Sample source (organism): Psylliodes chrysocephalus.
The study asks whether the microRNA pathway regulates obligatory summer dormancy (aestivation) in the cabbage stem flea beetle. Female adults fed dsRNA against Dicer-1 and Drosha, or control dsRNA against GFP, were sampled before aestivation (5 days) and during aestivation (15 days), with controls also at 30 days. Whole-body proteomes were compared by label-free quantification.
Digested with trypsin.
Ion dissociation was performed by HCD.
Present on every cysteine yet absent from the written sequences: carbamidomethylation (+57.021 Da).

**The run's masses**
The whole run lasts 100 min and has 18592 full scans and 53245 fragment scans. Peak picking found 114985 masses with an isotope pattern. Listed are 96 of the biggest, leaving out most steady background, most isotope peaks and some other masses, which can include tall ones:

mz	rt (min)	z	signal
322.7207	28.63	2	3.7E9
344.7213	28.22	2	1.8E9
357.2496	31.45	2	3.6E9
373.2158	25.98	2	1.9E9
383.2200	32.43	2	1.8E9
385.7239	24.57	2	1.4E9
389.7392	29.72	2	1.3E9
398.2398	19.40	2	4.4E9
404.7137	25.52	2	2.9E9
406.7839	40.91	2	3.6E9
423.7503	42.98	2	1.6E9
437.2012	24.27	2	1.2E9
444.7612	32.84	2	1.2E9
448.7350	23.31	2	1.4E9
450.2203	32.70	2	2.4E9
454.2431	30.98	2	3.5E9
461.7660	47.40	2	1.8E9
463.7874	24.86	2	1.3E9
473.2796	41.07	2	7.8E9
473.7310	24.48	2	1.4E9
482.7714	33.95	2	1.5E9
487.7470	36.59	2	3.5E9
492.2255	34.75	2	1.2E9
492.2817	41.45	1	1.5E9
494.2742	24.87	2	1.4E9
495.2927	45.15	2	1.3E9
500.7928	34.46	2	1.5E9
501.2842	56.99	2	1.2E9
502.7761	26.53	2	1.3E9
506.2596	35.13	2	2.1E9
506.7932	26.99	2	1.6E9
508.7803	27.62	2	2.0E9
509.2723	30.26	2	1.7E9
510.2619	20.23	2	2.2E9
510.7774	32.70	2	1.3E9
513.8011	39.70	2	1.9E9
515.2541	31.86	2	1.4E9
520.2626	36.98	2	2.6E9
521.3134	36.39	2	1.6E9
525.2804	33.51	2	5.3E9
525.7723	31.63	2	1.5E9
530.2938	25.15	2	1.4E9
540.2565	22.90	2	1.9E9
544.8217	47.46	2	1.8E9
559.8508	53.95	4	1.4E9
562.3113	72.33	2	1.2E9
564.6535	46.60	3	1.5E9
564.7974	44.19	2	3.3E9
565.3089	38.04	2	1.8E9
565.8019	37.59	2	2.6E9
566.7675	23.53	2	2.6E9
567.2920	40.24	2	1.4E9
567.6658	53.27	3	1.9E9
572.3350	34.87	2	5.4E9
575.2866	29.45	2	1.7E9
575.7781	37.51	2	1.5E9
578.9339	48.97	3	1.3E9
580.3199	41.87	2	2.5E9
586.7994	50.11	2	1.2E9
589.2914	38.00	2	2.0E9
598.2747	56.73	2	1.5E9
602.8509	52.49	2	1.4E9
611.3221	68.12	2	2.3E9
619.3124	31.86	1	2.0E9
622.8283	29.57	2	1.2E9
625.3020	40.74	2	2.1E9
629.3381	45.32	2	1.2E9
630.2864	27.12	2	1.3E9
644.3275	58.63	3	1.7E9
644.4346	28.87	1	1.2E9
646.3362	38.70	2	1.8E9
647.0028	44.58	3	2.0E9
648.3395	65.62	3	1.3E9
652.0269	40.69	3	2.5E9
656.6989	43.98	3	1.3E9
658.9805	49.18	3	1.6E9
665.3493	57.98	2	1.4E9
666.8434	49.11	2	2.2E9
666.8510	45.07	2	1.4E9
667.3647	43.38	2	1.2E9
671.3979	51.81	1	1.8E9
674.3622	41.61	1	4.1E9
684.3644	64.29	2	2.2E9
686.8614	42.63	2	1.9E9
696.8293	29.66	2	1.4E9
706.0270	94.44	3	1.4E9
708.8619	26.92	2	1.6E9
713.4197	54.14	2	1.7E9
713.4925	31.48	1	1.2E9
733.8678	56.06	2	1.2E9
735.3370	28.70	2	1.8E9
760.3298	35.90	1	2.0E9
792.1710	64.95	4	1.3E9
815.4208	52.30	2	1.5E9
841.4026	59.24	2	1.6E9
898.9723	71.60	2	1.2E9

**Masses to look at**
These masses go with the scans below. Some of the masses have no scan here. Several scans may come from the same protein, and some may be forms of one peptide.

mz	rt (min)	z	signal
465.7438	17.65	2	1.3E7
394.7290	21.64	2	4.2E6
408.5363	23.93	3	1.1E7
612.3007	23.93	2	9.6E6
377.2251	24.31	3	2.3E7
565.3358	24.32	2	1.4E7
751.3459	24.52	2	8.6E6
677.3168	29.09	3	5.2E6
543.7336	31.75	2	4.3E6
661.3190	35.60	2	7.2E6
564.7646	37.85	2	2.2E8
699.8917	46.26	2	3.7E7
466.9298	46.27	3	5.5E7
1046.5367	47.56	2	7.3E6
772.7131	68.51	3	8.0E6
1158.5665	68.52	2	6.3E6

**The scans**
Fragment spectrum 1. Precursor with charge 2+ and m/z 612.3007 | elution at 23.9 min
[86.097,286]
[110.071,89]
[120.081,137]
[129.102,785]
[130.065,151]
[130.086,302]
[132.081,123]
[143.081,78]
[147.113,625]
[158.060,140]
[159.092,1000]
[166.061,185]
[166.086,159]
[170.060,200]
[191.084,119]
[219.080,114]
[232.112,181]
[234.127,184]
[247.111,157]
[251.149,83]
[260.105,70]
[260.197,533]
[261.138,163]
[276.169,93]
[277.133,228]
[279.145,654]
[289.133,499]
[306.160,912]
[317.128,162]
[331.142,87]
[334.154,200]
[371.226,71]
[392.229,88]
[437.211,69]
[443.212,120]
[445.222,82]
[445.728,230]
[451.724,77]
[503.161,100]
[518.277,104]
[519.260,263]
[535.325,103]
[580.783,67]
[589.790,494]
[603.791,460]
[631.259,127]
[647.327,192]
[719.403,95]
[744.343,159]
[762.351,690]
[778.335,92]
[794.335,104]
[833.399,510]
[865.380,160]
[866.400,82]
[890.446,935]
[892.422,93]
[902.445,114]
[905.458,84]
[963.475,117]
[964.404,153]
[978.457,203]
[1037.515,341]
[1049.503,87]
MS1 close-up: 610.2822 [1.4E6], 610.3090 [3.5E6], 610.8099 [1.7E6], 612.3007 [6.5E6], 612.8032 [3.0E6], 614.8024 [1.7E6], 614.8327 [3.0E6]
Assignment: WFKDEEEIK
Confidence: very high, 99%
Protein: Obscurin (PSYICH_LOCUS8494, A0A9P0GFX6)
Peak labels:
- 86.097: immonium L/I
- 120.081: immonium F
- 129.102: y1-H2O
- 130.086: y1-NH3
- 147.113: y1
- 159.092: immonium W
- 260.197: y2
- 276.169: int(FK)
- 306.160: a2
- 334.154: b2
- 371.226: y3-H2O
- 437.211: y7-NH3++
- 445.222: b3-NH3
- 445.728: y7++
- 503.161: int(DEEE)
- 518.277: y4
- 519.260: y8++
- 603.791: p-NH3++
- 647.327: y5
- 744.343: y6-H2O
- 762.351: y6
- 890.446: y7
- 964.404: b7
- 1037.515: y8

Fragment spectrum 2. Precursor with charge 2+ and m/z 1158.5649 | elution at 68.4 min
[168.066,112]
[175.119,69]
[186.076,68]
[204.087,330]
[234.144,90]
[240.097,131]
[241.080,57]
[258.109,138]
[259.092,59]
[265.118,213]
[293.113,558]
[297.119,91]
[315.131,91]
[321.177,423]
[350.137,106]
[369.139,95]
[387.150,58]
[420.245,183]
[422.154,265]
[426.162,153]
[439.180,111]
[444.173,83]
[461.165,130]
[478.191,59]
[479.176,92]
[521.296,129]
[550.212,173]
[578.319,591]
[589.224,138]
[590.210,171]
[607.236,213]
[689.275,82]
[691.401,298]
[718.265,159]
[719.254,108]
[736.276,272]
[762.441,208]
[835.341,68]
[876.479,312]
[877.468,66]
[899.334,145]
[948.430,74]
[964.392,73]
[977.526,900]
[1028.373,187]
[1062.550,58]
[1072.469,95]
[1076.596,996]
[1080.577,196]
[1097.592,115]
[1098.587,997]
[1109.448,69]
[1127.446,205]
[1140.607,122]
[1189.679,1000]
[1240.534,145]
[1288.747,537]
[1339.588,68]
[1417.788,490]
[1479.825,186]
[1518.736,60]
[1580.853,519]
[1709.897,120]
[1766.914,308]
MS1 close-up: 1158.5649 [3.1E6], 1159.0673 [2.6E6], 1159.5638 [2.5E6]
Assignment: YEEQGEYEVIVTNALGTVSSK
Confidence: very high, 99%
Protein: Obscurin (PSYICH_LOCUS8494, A0A9P0GFX6)
Peak labels:
- 234.144: y2
- 240.097: int(EQ-H2O)
- 241.080: int(EE-H2O)
- 258.109: int(EQ)
- 259.092: int(EE)
- 265.118: a2
- 293.113: b2
- 297.119: int(EQG-H2O)
- 315.131: int(EQG)
- 321.177: y3
- 350.137: int(GEY)
- 369.139: int(EEQ-H2O)
- 387.150: int(EEQ)
- 420.245: y4
- 422.154: b3
- 444.173: int(EEQG)
- 478.191: int(QGEY)
- 479.176: int(GEYE)
- 521.296: y5
- 550.212: b4
- 578.319: y6
- 589.224: b5-H2O
- 590.210: b5-NH3
- 607.236: b5
- 691.401: y7
- 718.265: b6-H2O
- 719.254: b6-NH3
- 736.276: b6
- 762.441: y8
- 876.479: y9
- 899.334: b7
- 977.526: y10
- 1028.373: b8
- 1076.596: y11
- 1109.448: b9-H2O
- 1127.446: b9
- 1189.679: y12
- 1240.534: b10
- 1288.747: y13
- 1417.788: y14
- 1580.853: y15
- 1709.897: y16
- 1766.914: y17

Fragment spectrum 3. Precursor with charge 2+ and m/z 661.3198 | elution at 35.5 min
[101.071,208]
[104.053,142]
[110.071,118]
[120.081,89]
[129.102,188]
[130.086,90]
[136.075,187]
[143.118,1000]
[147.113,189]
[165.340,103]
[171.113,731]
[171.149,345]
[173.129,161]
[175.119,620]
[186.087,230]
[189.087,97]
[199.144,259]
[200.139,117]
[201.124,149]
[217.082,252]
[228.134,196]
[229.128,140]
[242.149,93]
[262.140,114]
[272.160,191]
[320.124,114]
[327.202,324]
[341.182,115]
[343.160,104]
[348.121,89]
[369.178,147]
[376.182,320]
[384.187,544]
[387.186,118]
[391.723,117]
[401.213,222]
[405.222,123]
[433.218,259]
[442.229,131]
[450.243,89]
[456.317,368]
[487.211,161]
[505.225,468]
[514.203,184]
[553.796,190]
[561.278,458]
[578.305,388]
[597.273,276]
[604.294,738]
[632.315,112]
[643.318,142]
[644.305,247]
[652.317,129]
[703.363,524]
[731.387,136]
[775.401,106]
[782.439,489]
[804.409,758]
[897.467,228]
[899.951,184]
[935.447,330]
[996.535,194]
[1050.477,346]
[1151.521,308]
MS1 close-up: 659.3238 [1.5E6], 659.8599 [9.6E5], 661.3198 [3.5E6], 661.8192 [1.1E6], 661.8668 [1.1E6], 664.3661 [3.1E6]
Assignment: GLTDMTVVENDK
Confidence: very high, 99%
Protein: Obscurin (PSYICH_LOCUS8494, A0A9P0GFX6)
Peak labels:
- 104.053: immonium M
- 129.102: y1-H2O
- 130.086: y1-NH3
- 143.118: a2
- 147.113: y1
- 171.113: b2
- 173.129: int(TV-CO)
- 189.087: int(TD-CO)
- 201.124: int(TV)
- 217.082: int(TD)
- 262.140: y2
- 272.160: b3
- 343.160: int(VEN)
- 348.121: int(TDM)
- 369.178: b4-H2O
- 376.182: y3
- 387.186: b4
- 442.229: int(VVEN)
- 487.211: y4-H2O
- 505.225: y4
- 604.294: y5
- 652.317: p-H2O++
- 703.363: y6
- 804.409: y7
- 935.447: y8
- 1050.477: y9
- 1151.521: y10
Probably mixed in: VVQVDPNDPLVK, charge 2, m/z 661.87; its peaks: b2 199.144, b3 327.202, y4 456.317, y7 782.439, y8 897.467, y9 996.535

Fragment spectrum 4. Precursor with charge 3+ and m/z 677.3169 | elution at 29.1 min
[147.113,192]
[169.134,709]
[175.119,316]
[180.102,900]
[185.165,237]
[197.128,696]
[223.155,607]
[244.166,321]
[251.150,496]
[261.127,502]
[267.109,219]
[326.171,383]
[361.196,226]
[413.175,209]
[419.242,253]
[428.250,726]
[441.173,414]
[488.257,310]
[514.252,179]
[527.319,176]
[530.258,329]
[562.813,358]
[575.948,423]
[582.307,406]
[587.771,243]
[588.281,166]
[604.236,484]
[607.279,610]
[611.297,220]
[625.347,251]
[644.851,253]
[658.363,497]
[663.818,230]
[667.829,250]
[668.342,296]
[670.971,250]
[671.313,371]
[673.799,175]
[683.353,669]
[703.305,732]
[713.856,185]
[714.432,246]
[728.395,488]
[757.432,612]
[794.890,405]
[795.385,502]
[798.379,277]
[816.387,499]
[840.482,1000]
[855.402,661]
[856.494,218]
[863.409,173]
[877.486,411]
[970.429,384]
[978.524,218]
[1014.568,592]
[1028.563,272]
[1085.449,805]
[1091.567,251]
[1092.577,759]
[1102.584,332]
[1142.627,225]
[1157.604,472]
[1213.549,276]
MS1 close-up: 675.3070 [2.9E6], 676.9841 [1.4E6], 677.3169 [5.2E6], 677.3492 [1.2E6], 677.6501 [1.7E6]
Assignment: SSEHYVIKDDGDTYMLR as its M+1 isotope
Confidence: very high, 99%
Protein: Obscurin (PSYICH_LOCUS8494, A0A9P0GFX6)
Peak labels:
- 175.119: y1
- 413.175: a4
- 419.242: y3
- 441.173: b4
- 530.258: b9++
- 575.948: y14+++
- 582.307: y4
- 587.771: b10++
- 604.236: b5
- 607.279: y10++
- 663.818: y11++
- 670.971: p-H2O+++
- 671.313: p-NH3+++
- 673.799: b12++
- 683.353: y5
- 703.305: b6
- 794.890: y13++
- 795.385: y13++ isotope
- 798.379: y6
- 816.387: b7
- 855.402: y7
- 863.409: y14++
- 970.429: y8
- 1085.449: y9
- 1213.549: y10

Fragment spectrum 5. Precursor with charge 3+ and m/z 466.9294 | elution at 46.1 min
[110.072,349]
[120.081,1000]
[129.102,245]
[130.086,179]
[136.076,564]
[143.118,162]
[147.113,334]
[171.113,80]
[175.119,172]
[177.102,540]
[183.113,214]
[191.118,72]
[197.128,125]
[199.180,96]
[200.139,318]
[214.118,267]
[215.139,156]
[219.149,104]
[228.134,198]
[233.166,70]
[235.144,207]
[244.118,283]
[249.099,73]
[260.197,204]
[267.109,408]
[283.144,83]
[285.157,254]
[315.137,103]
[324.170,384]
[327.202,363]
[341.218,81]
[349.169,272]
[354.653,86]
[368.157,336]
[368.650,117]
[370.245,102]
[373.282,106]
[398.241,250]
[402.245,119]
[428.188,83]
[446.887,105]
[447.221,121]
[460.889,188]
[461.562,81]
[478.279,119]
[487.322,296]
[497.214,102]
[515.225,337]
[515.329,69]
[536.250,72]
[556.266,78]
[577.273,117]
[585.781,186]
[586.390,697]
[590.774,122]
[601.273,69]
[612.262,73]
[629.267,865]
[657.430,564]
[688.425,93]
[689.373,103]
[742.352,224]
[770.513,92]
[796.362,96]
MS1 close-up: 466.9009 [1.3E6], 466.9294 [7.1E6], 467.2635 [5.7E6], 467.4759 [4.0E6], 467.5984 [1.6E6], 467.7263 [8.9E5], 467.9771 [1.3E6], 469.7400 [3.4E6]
Assignment: HETFNLAVNLIK
Confidence: very high, 99%
Protein: Obscurin (PSYICH_LOCUS8494, A0A9P0GFX6)
Peak labels:
- 110.072: immonium H
- 120.081: immonium F
- 129.102: y1-H2O
- 130.086: y1-NH3
- 143.118: int(AV-CO)
- 147.113: y1
- 171.113: int(AV)
- 200.139: int(NL-CO)
- 214.118: int(VN)
- 228.134: int(NL)
- 249.099: b2-H2O
- 260.197: y2
- 267.109: b2
- 285.157: int(AVN)
- 315.137: b5++
- 327.202: int(VNL)
- 341.218: int(NLI)
- 368.157: b3
- 373.282: y3
- 398.241: int(NLAV)
- 487.322: y4
- 497.214: b4-H2O
- 515.225: b4
- 586.390: y5
- 601.273: a5
- 629.267: b5
- 657.430: y6
- 742.352: b6
- 770.513: y7
- 796.362: b7-NH3

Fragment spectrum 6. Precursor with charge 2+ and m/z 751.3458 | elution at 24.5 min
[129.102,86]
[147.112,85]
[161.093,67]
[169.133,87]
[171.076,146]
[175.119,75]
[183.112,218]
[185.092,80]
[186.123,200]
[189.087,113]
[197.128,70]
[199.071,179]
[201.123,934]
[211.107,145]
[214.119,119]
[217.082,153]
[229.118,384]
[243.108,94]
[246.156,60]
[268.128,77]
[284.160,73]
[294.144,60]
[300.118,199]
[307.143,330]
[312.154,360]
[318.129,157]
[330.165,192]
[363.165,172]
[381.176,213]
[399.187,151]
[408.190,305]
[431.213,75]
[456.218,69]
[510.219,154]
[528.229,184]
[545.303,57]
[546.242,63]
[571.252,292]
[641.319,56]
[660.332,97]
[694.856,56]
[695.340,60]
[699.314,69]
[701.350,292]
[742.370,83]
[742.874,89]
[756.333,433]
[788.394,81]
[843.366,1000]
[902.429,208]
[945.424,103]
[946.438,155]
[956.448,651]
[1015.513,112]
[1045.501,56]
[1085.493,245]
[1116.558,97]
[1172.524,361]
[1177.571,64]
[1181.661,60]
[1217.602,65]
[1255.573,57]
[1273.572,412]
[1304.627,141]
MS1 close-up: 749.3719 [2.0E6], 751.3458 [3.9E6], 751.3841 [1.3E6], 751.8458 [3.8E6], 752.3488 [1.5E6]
Assignment: EVTSELSGQYTCK
Confidence: very high, 99%
Protein: Obscurin (PSYICH_LOCUS8494, A0A9P0GFX6)
Peak labels:
- 129.102: y1-H2O
- 147.112: y1
- 161.093: int(TS-CO)
- 171.076: int(TS-H2O)
- 189.087: int(TS)
- 199.071: int(SE-H2O)
- 201.123: a2
- 211.107: b2-H2O
- 217.082: int(SE)
- 229.118: b2
- 300.118: int(TSE-H2O)
- 307.143: y2
- 312.154: b3-H2O
- 318.129: int(TSE)
- 330.165: b3
- 399.187: b4-H2O
- 408.190: y3
- 431.213: int(TSEL)
- 528.229: b5-H2O
- 546.242: b5
- 571.252: y4
- 641.319: b6-H2O
- 699.314: y5
- 756.333: y6
- 843.366: y7
- 956.448: y8
- 1085.493: y9
- 1172.524: y10
- 1273.572: y11

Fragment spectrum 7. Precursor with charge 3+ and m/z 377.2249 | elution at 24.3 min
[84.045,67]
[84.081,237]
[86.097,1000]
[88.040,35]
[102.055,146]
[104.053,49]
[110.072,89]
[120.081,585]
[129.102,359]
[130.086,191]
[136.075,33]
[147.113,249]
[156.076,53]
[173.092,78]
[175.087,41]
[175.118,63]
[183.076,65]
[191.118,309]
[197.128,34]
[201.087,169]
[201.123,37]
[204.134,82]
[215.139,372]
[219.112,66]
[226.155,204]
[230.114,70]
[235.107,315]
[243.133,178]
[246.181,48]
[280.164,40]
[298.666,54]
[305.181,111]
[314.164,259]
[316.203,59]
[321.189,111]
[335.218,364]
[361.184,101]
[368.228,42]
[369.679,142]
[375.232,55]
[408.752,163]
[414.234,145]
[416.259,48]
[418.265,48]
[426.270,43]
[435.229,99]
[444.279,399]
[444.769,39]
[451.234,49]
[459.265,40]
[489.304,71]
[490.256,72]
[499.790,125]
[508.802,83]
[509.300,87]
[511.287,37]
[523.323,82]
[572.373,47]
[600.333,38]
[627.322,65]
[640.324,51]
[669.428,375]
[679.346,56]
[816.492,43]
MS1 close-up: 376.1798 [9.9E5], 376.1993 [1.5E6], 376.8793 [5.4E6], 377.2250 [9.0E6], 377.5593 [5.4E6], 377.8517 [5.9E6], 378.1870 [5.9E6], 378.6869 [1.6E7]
Assignment: LEAFPKPTVK
Confidence: very high, 99%
Protein: Obscurin (PSYICH_LOCUS8494, A0A9P0GFX6)
Peak labels:
- 84.045: immonium E-H2O
- 84.081: immonium K-NH3
- 86.097: immonium L/I
- 102.055: immonium E
- 120.081: immonium F
- 129.102: y1-H2O
- 130.086: y1-NH3
- 147.113: y1
- 173.092: int(EA-CO)
- 183.076: int(EA-H2O)
- 191.118: int(AF-CO)
- 201.087: int(EA)
- 201.123: int(TV)
- 215.139: a2
- 219.112: int(AF)
- 226.155: int(PK)
- 243.133: b2
- 246.181: y2
- 335.218: y6++
- 408.752: y7++
- 426.270: y4-H2O
- 444.279: y4
- 499.790: y9-H2O++
- 523.323: int(PKPTV)
- 572.373: y5
- 669.428: y6
- 816.492: y7
Probably mixed in: KGLDPEALTGK, charge 3, m/z 376.88; its peaks: y2 204.134, y3 305.181, b4 414.234, y4 418.265, y5 489.304, b5 511.287, b6 640.324

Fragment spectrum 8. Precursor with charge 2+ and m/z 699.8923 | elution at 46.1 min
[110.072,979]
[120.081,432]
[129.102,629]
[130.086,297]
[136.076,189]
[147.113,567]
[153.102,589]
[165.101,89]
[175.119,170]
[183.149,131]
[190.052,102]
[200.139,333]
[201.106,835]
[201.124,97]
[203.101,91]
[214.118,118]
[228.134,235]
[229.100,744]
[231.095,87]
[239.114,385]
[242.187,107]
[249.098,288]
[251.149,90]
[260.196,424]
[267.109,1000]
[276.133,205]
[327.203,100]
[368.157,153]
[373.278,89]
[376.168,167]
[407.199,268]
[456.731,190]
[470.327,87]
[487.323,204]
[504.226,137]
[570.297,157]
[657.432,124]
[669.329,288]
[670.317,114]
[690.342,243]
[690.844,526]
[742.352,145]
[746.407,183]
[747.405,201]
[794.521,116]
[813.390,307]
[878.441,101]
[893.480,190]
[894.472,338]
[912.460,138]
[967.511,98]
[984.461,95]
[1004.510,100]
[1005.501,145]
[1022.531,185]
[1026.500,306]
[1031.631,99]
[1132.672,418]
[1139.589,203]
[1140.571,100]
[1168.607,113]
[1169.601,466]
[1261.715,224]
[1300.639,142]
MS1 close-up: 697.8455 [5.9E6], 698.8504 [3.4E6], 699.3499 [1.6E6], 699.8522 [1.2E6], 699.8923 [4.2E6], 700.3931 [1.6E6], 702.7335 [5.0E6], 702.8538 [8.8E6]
Same neutral mass as scan 5, at another charge and at about the same time. Recurring here: that scan's b2, b3, b6, y1, y2, y3, y4 and y6.
Assignment: HETFNLAVNLIK
Confidence: very high, 99%
Protein: Obscurin (PSYICH_LOCUS8494, A0A9P0GFX6)
Peak labels:
- 110.072: immonium H
- 120.081: immonium F
- 129.102: y1-H2O
- 130.086: y1-NH3
- 147.113: y1
- 200.139: int(NL-CO)
- 203.101: int(ET-CO)
- 214.118: int(VN)
- 228.134: int(NL)
- 231.095: int(ET)
- 239.114: a2
- 242.187: y2-H2O
- 249.098: b2-H2O
- 260.196: y2
- 267.109: b2
- 327.203: int(VNL)
- 368.157: b3
- 373.278: y3
- 407.199: b7++
- 456.731: b8++
- 487.323: y4
- 570.297: b10++
- 657.432: y6
- 742.352: b6
- 813.390: b7
- 912.460: b8
- 1026.500: b9
- 1031.631: y9
- 1132.672: y10
- 1139.589: b10
- 1261.715: y11

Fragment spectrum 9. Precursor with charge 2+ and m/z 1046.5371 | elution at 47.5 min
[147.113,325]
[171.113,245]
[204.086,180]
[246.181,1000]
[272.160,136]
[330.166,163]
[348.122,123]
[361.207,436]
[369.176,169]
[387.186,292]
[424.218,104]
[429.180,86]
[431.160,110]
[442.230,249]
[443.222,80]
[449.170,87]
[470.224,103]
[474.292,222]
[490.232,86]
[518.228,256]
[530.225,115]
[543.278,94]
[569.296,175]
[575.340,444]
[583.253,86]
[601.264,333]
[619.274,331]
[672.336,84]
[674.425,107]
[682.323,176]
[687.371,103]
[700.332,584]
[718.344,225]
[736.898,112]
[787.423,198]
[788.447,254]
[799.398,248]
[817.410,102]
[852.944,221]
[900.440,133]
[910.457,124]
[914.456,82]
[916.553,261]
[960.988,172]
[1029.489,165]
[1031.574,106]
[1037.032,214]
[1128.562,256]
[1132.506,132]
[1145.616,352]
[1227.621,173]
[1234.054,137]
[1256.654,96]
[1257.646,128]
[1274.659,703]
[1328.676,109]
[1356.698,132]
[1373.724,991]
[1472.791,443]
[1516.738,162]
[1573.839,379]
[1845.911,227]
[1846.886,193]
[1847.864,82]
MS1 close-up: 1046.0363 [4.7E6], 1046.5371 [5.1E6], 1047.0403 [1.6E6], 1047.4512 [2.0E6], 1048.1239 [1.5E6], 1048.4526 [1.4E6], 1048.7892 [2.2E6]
Assignment: GLTDMTVVENDKNVTLDVK as its M+1 isotope
Confidence: very high, 99%
Protein: Obscurin (PSYICH_LOCUS8494, A0A9P0GFX6)
Peak labels:
- 147.113: y1
- 171.113: b2
- 246.181: y2
- 272.160: b3
- 330.166: int(LTD)
- 348.122: int(TDM)
- 361.207: y3
- 369.176: b4-H2O
- 387.186: b4
- 442.230: int(VVEN)
- 449.170: int(TDMT)
- 474.292: y4
- 490.232: a5
- 518.228: b5
- 575.340: y5
- 601.264: b6-H2O
- 619.274: b6
- 687.371: y12++
- 700.332: b7-H2O
- 718.344: b7
- 736.898: y13++
- 787.423: y14++
- 788.447: y7
- 799.398: b8-H2O
- 817.410: b8
- 852.944: y15++
- 910.457: y16++
- 916.553: y8
- 960.988: y17++
- 1031.574: y9
- 1037.032: p-H2O++
- 1145.616: y10
- 1256.654: y11-H2O
- 1257.646: y11-H2O isotope
- 1274.659: y11
- 1356.698: y12-NH3
- 1373.724: y12
- 1472.791: y13
- 1516.738: b14
- 1573.839: y14

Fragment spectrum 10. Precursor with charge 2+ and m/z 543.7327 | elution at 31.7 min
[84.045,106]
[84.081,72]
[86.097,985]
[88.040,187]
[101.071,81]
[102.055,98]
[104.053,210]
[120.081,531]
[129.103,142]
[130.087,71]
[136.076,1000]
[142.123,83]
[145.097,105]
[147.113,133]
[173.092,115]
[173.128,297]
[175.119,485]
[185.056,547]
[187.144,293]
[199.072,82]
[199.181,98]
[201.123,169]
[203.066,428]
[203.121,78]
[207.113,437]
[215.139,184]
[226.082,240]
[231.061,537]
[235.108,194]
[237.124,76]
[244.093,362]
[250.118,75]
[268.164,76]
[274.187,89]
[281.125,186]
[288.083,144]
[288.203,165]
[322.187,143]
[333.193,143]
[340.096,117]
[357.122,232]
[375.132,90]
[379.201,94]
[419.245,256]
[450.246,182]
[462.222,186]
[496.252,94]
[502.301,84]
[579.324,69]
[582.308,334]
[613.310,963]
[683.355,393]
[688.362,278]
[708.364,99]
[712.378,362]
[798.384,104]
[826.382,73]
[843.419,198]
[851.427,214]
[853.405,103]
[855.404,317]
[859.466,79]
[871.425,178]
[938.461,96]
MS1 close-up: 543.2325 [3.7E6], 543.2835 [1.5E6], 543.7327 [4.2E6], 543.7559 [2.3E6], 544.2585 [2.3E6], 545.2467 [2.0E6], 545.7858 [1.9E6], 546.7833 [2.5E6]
Assignment: DDGDTYMLR as its M+1 isotope
Confidence: very high, 99%
Protein: Obscurin (PSYICH_LOCUS8494, A0A9P0GFX6)
Peak labels:
- 86.097: immonium L/I
- 88.040: a1
- 104.053: immonium M
- 136.076: immonium Y
- 175.119: y1
- 203.066: a2
- 231.061: b2
- 288.083: b3
- 288.203: y2
- 419.245: y3
- 582.308: y4
- 683.355: y5
- 798.384: y6
- 855.404: y7

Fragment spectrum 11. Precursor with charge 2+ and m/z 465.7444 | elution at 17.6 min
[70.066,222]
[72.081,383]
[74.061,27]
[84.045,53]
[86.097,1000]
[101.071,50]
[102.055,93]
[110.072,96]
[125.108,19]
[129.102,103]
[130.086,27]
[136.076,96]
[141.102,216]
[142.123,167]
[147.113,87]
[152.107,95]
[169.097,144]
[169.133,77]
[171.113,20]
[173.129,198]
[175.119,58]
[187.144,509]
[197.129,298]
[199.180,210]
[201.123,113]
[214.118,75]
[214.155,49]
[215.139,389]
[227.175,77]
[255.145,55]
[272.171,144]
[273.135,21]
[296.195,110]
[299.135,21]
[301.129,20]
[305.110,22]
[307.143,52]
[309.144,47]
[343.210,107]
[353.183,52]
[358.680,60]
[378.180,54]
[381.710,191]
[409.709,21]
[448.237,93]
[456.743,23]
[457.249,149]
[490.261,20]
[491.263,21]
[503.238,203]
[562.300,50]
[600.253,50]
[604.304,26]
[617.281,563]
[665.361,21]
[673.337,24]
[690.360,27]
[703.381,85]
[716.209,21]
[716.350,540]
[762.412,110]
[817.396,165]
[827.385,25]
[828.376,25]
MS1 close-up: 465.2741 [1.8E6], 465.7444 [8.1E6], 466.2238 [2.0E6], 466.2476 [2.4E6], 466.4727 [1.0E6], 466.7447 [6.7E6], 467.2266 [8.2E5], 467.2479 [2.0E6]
Assignment: LTVNCAPR
Confidence: very high, 99%
Protein: Obscurin (PSYICH_LOCUS8494, A0A9P0GFX6)
Peak labels:
- 70.066: immonium P
- 72.081: immonium V
- 74.061: immonium T
- 86.097: immonium L/I
- 141.102: int(AP-CO)
- 169.097: int(AP)
- 173.129: int(TV-CO)
- 175.119: y1
- 187.144: a2
- 197.129: b2-H2O
- 201.123: int(TV)
- 214.118: int(VN)
- 215.139: b2
- 255.145: y2-NH3
- 272.171: y2
- 296.195: b3-H2O
- 309.144: y5++
- 343.210: y3
- 358.680: y6++
- 456.743: p-H2O++
- 503.238: y4
- 600.253: y5-NH3
- 617.281: y5
- 716.350: y6
- 817.396: y7

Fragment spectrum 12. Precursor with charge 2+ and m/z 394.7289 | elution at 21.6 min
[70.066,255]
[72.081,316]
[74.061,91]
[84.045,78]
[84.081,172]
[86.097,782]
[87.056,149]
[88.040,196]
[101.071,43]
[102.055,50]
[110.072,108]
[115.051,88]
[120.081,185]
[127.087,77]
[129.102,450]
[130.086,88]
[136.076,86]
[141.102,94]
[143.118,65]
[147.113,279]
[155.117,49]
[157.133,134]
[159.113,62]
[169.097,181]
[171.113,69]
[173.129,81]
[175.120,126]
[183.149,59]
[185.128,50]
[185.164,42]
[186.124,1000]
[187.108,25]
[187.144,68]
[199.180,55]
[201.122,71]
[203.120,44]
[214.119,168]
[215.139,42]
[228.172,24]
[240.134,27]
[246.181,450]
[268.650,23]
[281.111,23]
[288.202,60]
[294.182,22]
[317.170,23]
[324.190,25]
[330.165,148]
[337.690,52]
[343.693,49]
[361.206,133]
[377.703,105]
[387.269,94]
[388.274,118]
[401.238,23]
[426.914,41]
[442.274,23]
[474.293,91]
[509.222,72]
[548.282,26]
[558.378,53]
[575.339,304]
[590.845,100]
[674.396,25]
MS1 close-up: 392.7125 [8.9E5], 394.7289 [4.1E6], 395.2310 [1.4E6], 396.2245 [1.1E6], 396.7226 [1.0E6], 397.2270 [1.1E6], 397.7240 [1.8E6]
Assignment: NVTLDVK
Confidence: very high, 99%
Protein: Obscurin (PSYICH_LOCUS8494, A0A9P0GFX6)
Peak labels:
- 72.081: immonium V
- 74.061: immonium T
- 84.081: immonium K-NH3
- 86.097: immonium L/I
- 87.056: a1
- 88.040: immonium D
- 129.102: y1-H2O
- 130.086: y1-NH3
- 147.113: y1
- 173.129: int(VT-CO)
- 186.124: a2
- 187.144: int(TL-CO)
- 201.122: int(VT)
- 214.119: b2
- 215.139: int(TL)
- 228.172: y2-H2O
- 246.181: y2
- 330.165: int(TLD)
- 361.206: y3
- 474.293: y4
- 575.339: y5

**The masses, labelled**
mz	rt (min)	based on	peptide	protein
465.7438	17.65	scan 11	LTVNCAPR	Obscurin (A0A9P0GFX6)
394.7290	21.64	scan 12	NVTLDVK	Obscurin (A0A9P0GFX6)
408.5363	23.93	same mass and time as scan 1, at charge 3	WFKDEEEIK	Obscurin (A0A9P0GFX6)
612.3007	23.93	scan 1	WFKDEEEIK	Obscurin (A0A9P0GFX6)
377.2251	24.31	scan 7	LEAFPKPTVK	Obscurin (A0A9P0GFX6)
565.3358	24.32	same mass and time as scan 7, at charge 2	LEAFPKPTVK	Obscurin (A0A9P0GFX6)
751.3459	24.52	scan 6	EVTSELSGQYTCK	Obscurin (A0A9P0GFX6)
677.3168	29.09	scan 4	SSEHYVIKDDGDTYMLR as its M+1 isotope	Obscurin (A0A9P0GFX6)
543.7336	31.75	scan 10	DDGDTYMLR as its M+1 isotope	Obscurin (A0A9P0GFX6)
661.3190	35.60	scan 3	GLTDMTVVENDK	Obscurin (A0A9P0GFX6)
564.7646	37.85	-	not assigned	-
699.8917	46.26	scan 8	HETFNLAVNLIK	Obscurin (A0A9P0GFX6)
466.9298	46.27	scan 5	HETFNLAVNLIK	Obscurin (A0A9P0GFX6)
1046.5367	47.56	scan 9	GLTDMTVVENDKNVTLDVK as its M+1 isotope	Obscurin (A0A9P0GFX6)
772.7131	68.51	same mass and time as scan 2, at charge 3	YEEQGEYEVIVTNALGTVSSK	Obscurin (A0A9P0GFX6)
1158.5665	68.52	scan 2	YEEQGEYEVIVTNALGTVSSK	Obscurin (A0A9P0GFX6)

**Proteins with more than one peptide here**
- Scans 1, 2, 3, 4, 5, 6, 7, 8, 9, 10, 11 and 12: 11 peptides of Obscurin (PSYICH_LOCUS8494, A0A9P0GFX6). These scans cover residues 1470-1495, 1535-1563, 1593-1605, 1619-1626 and 1680-1712 of its 4436 residues.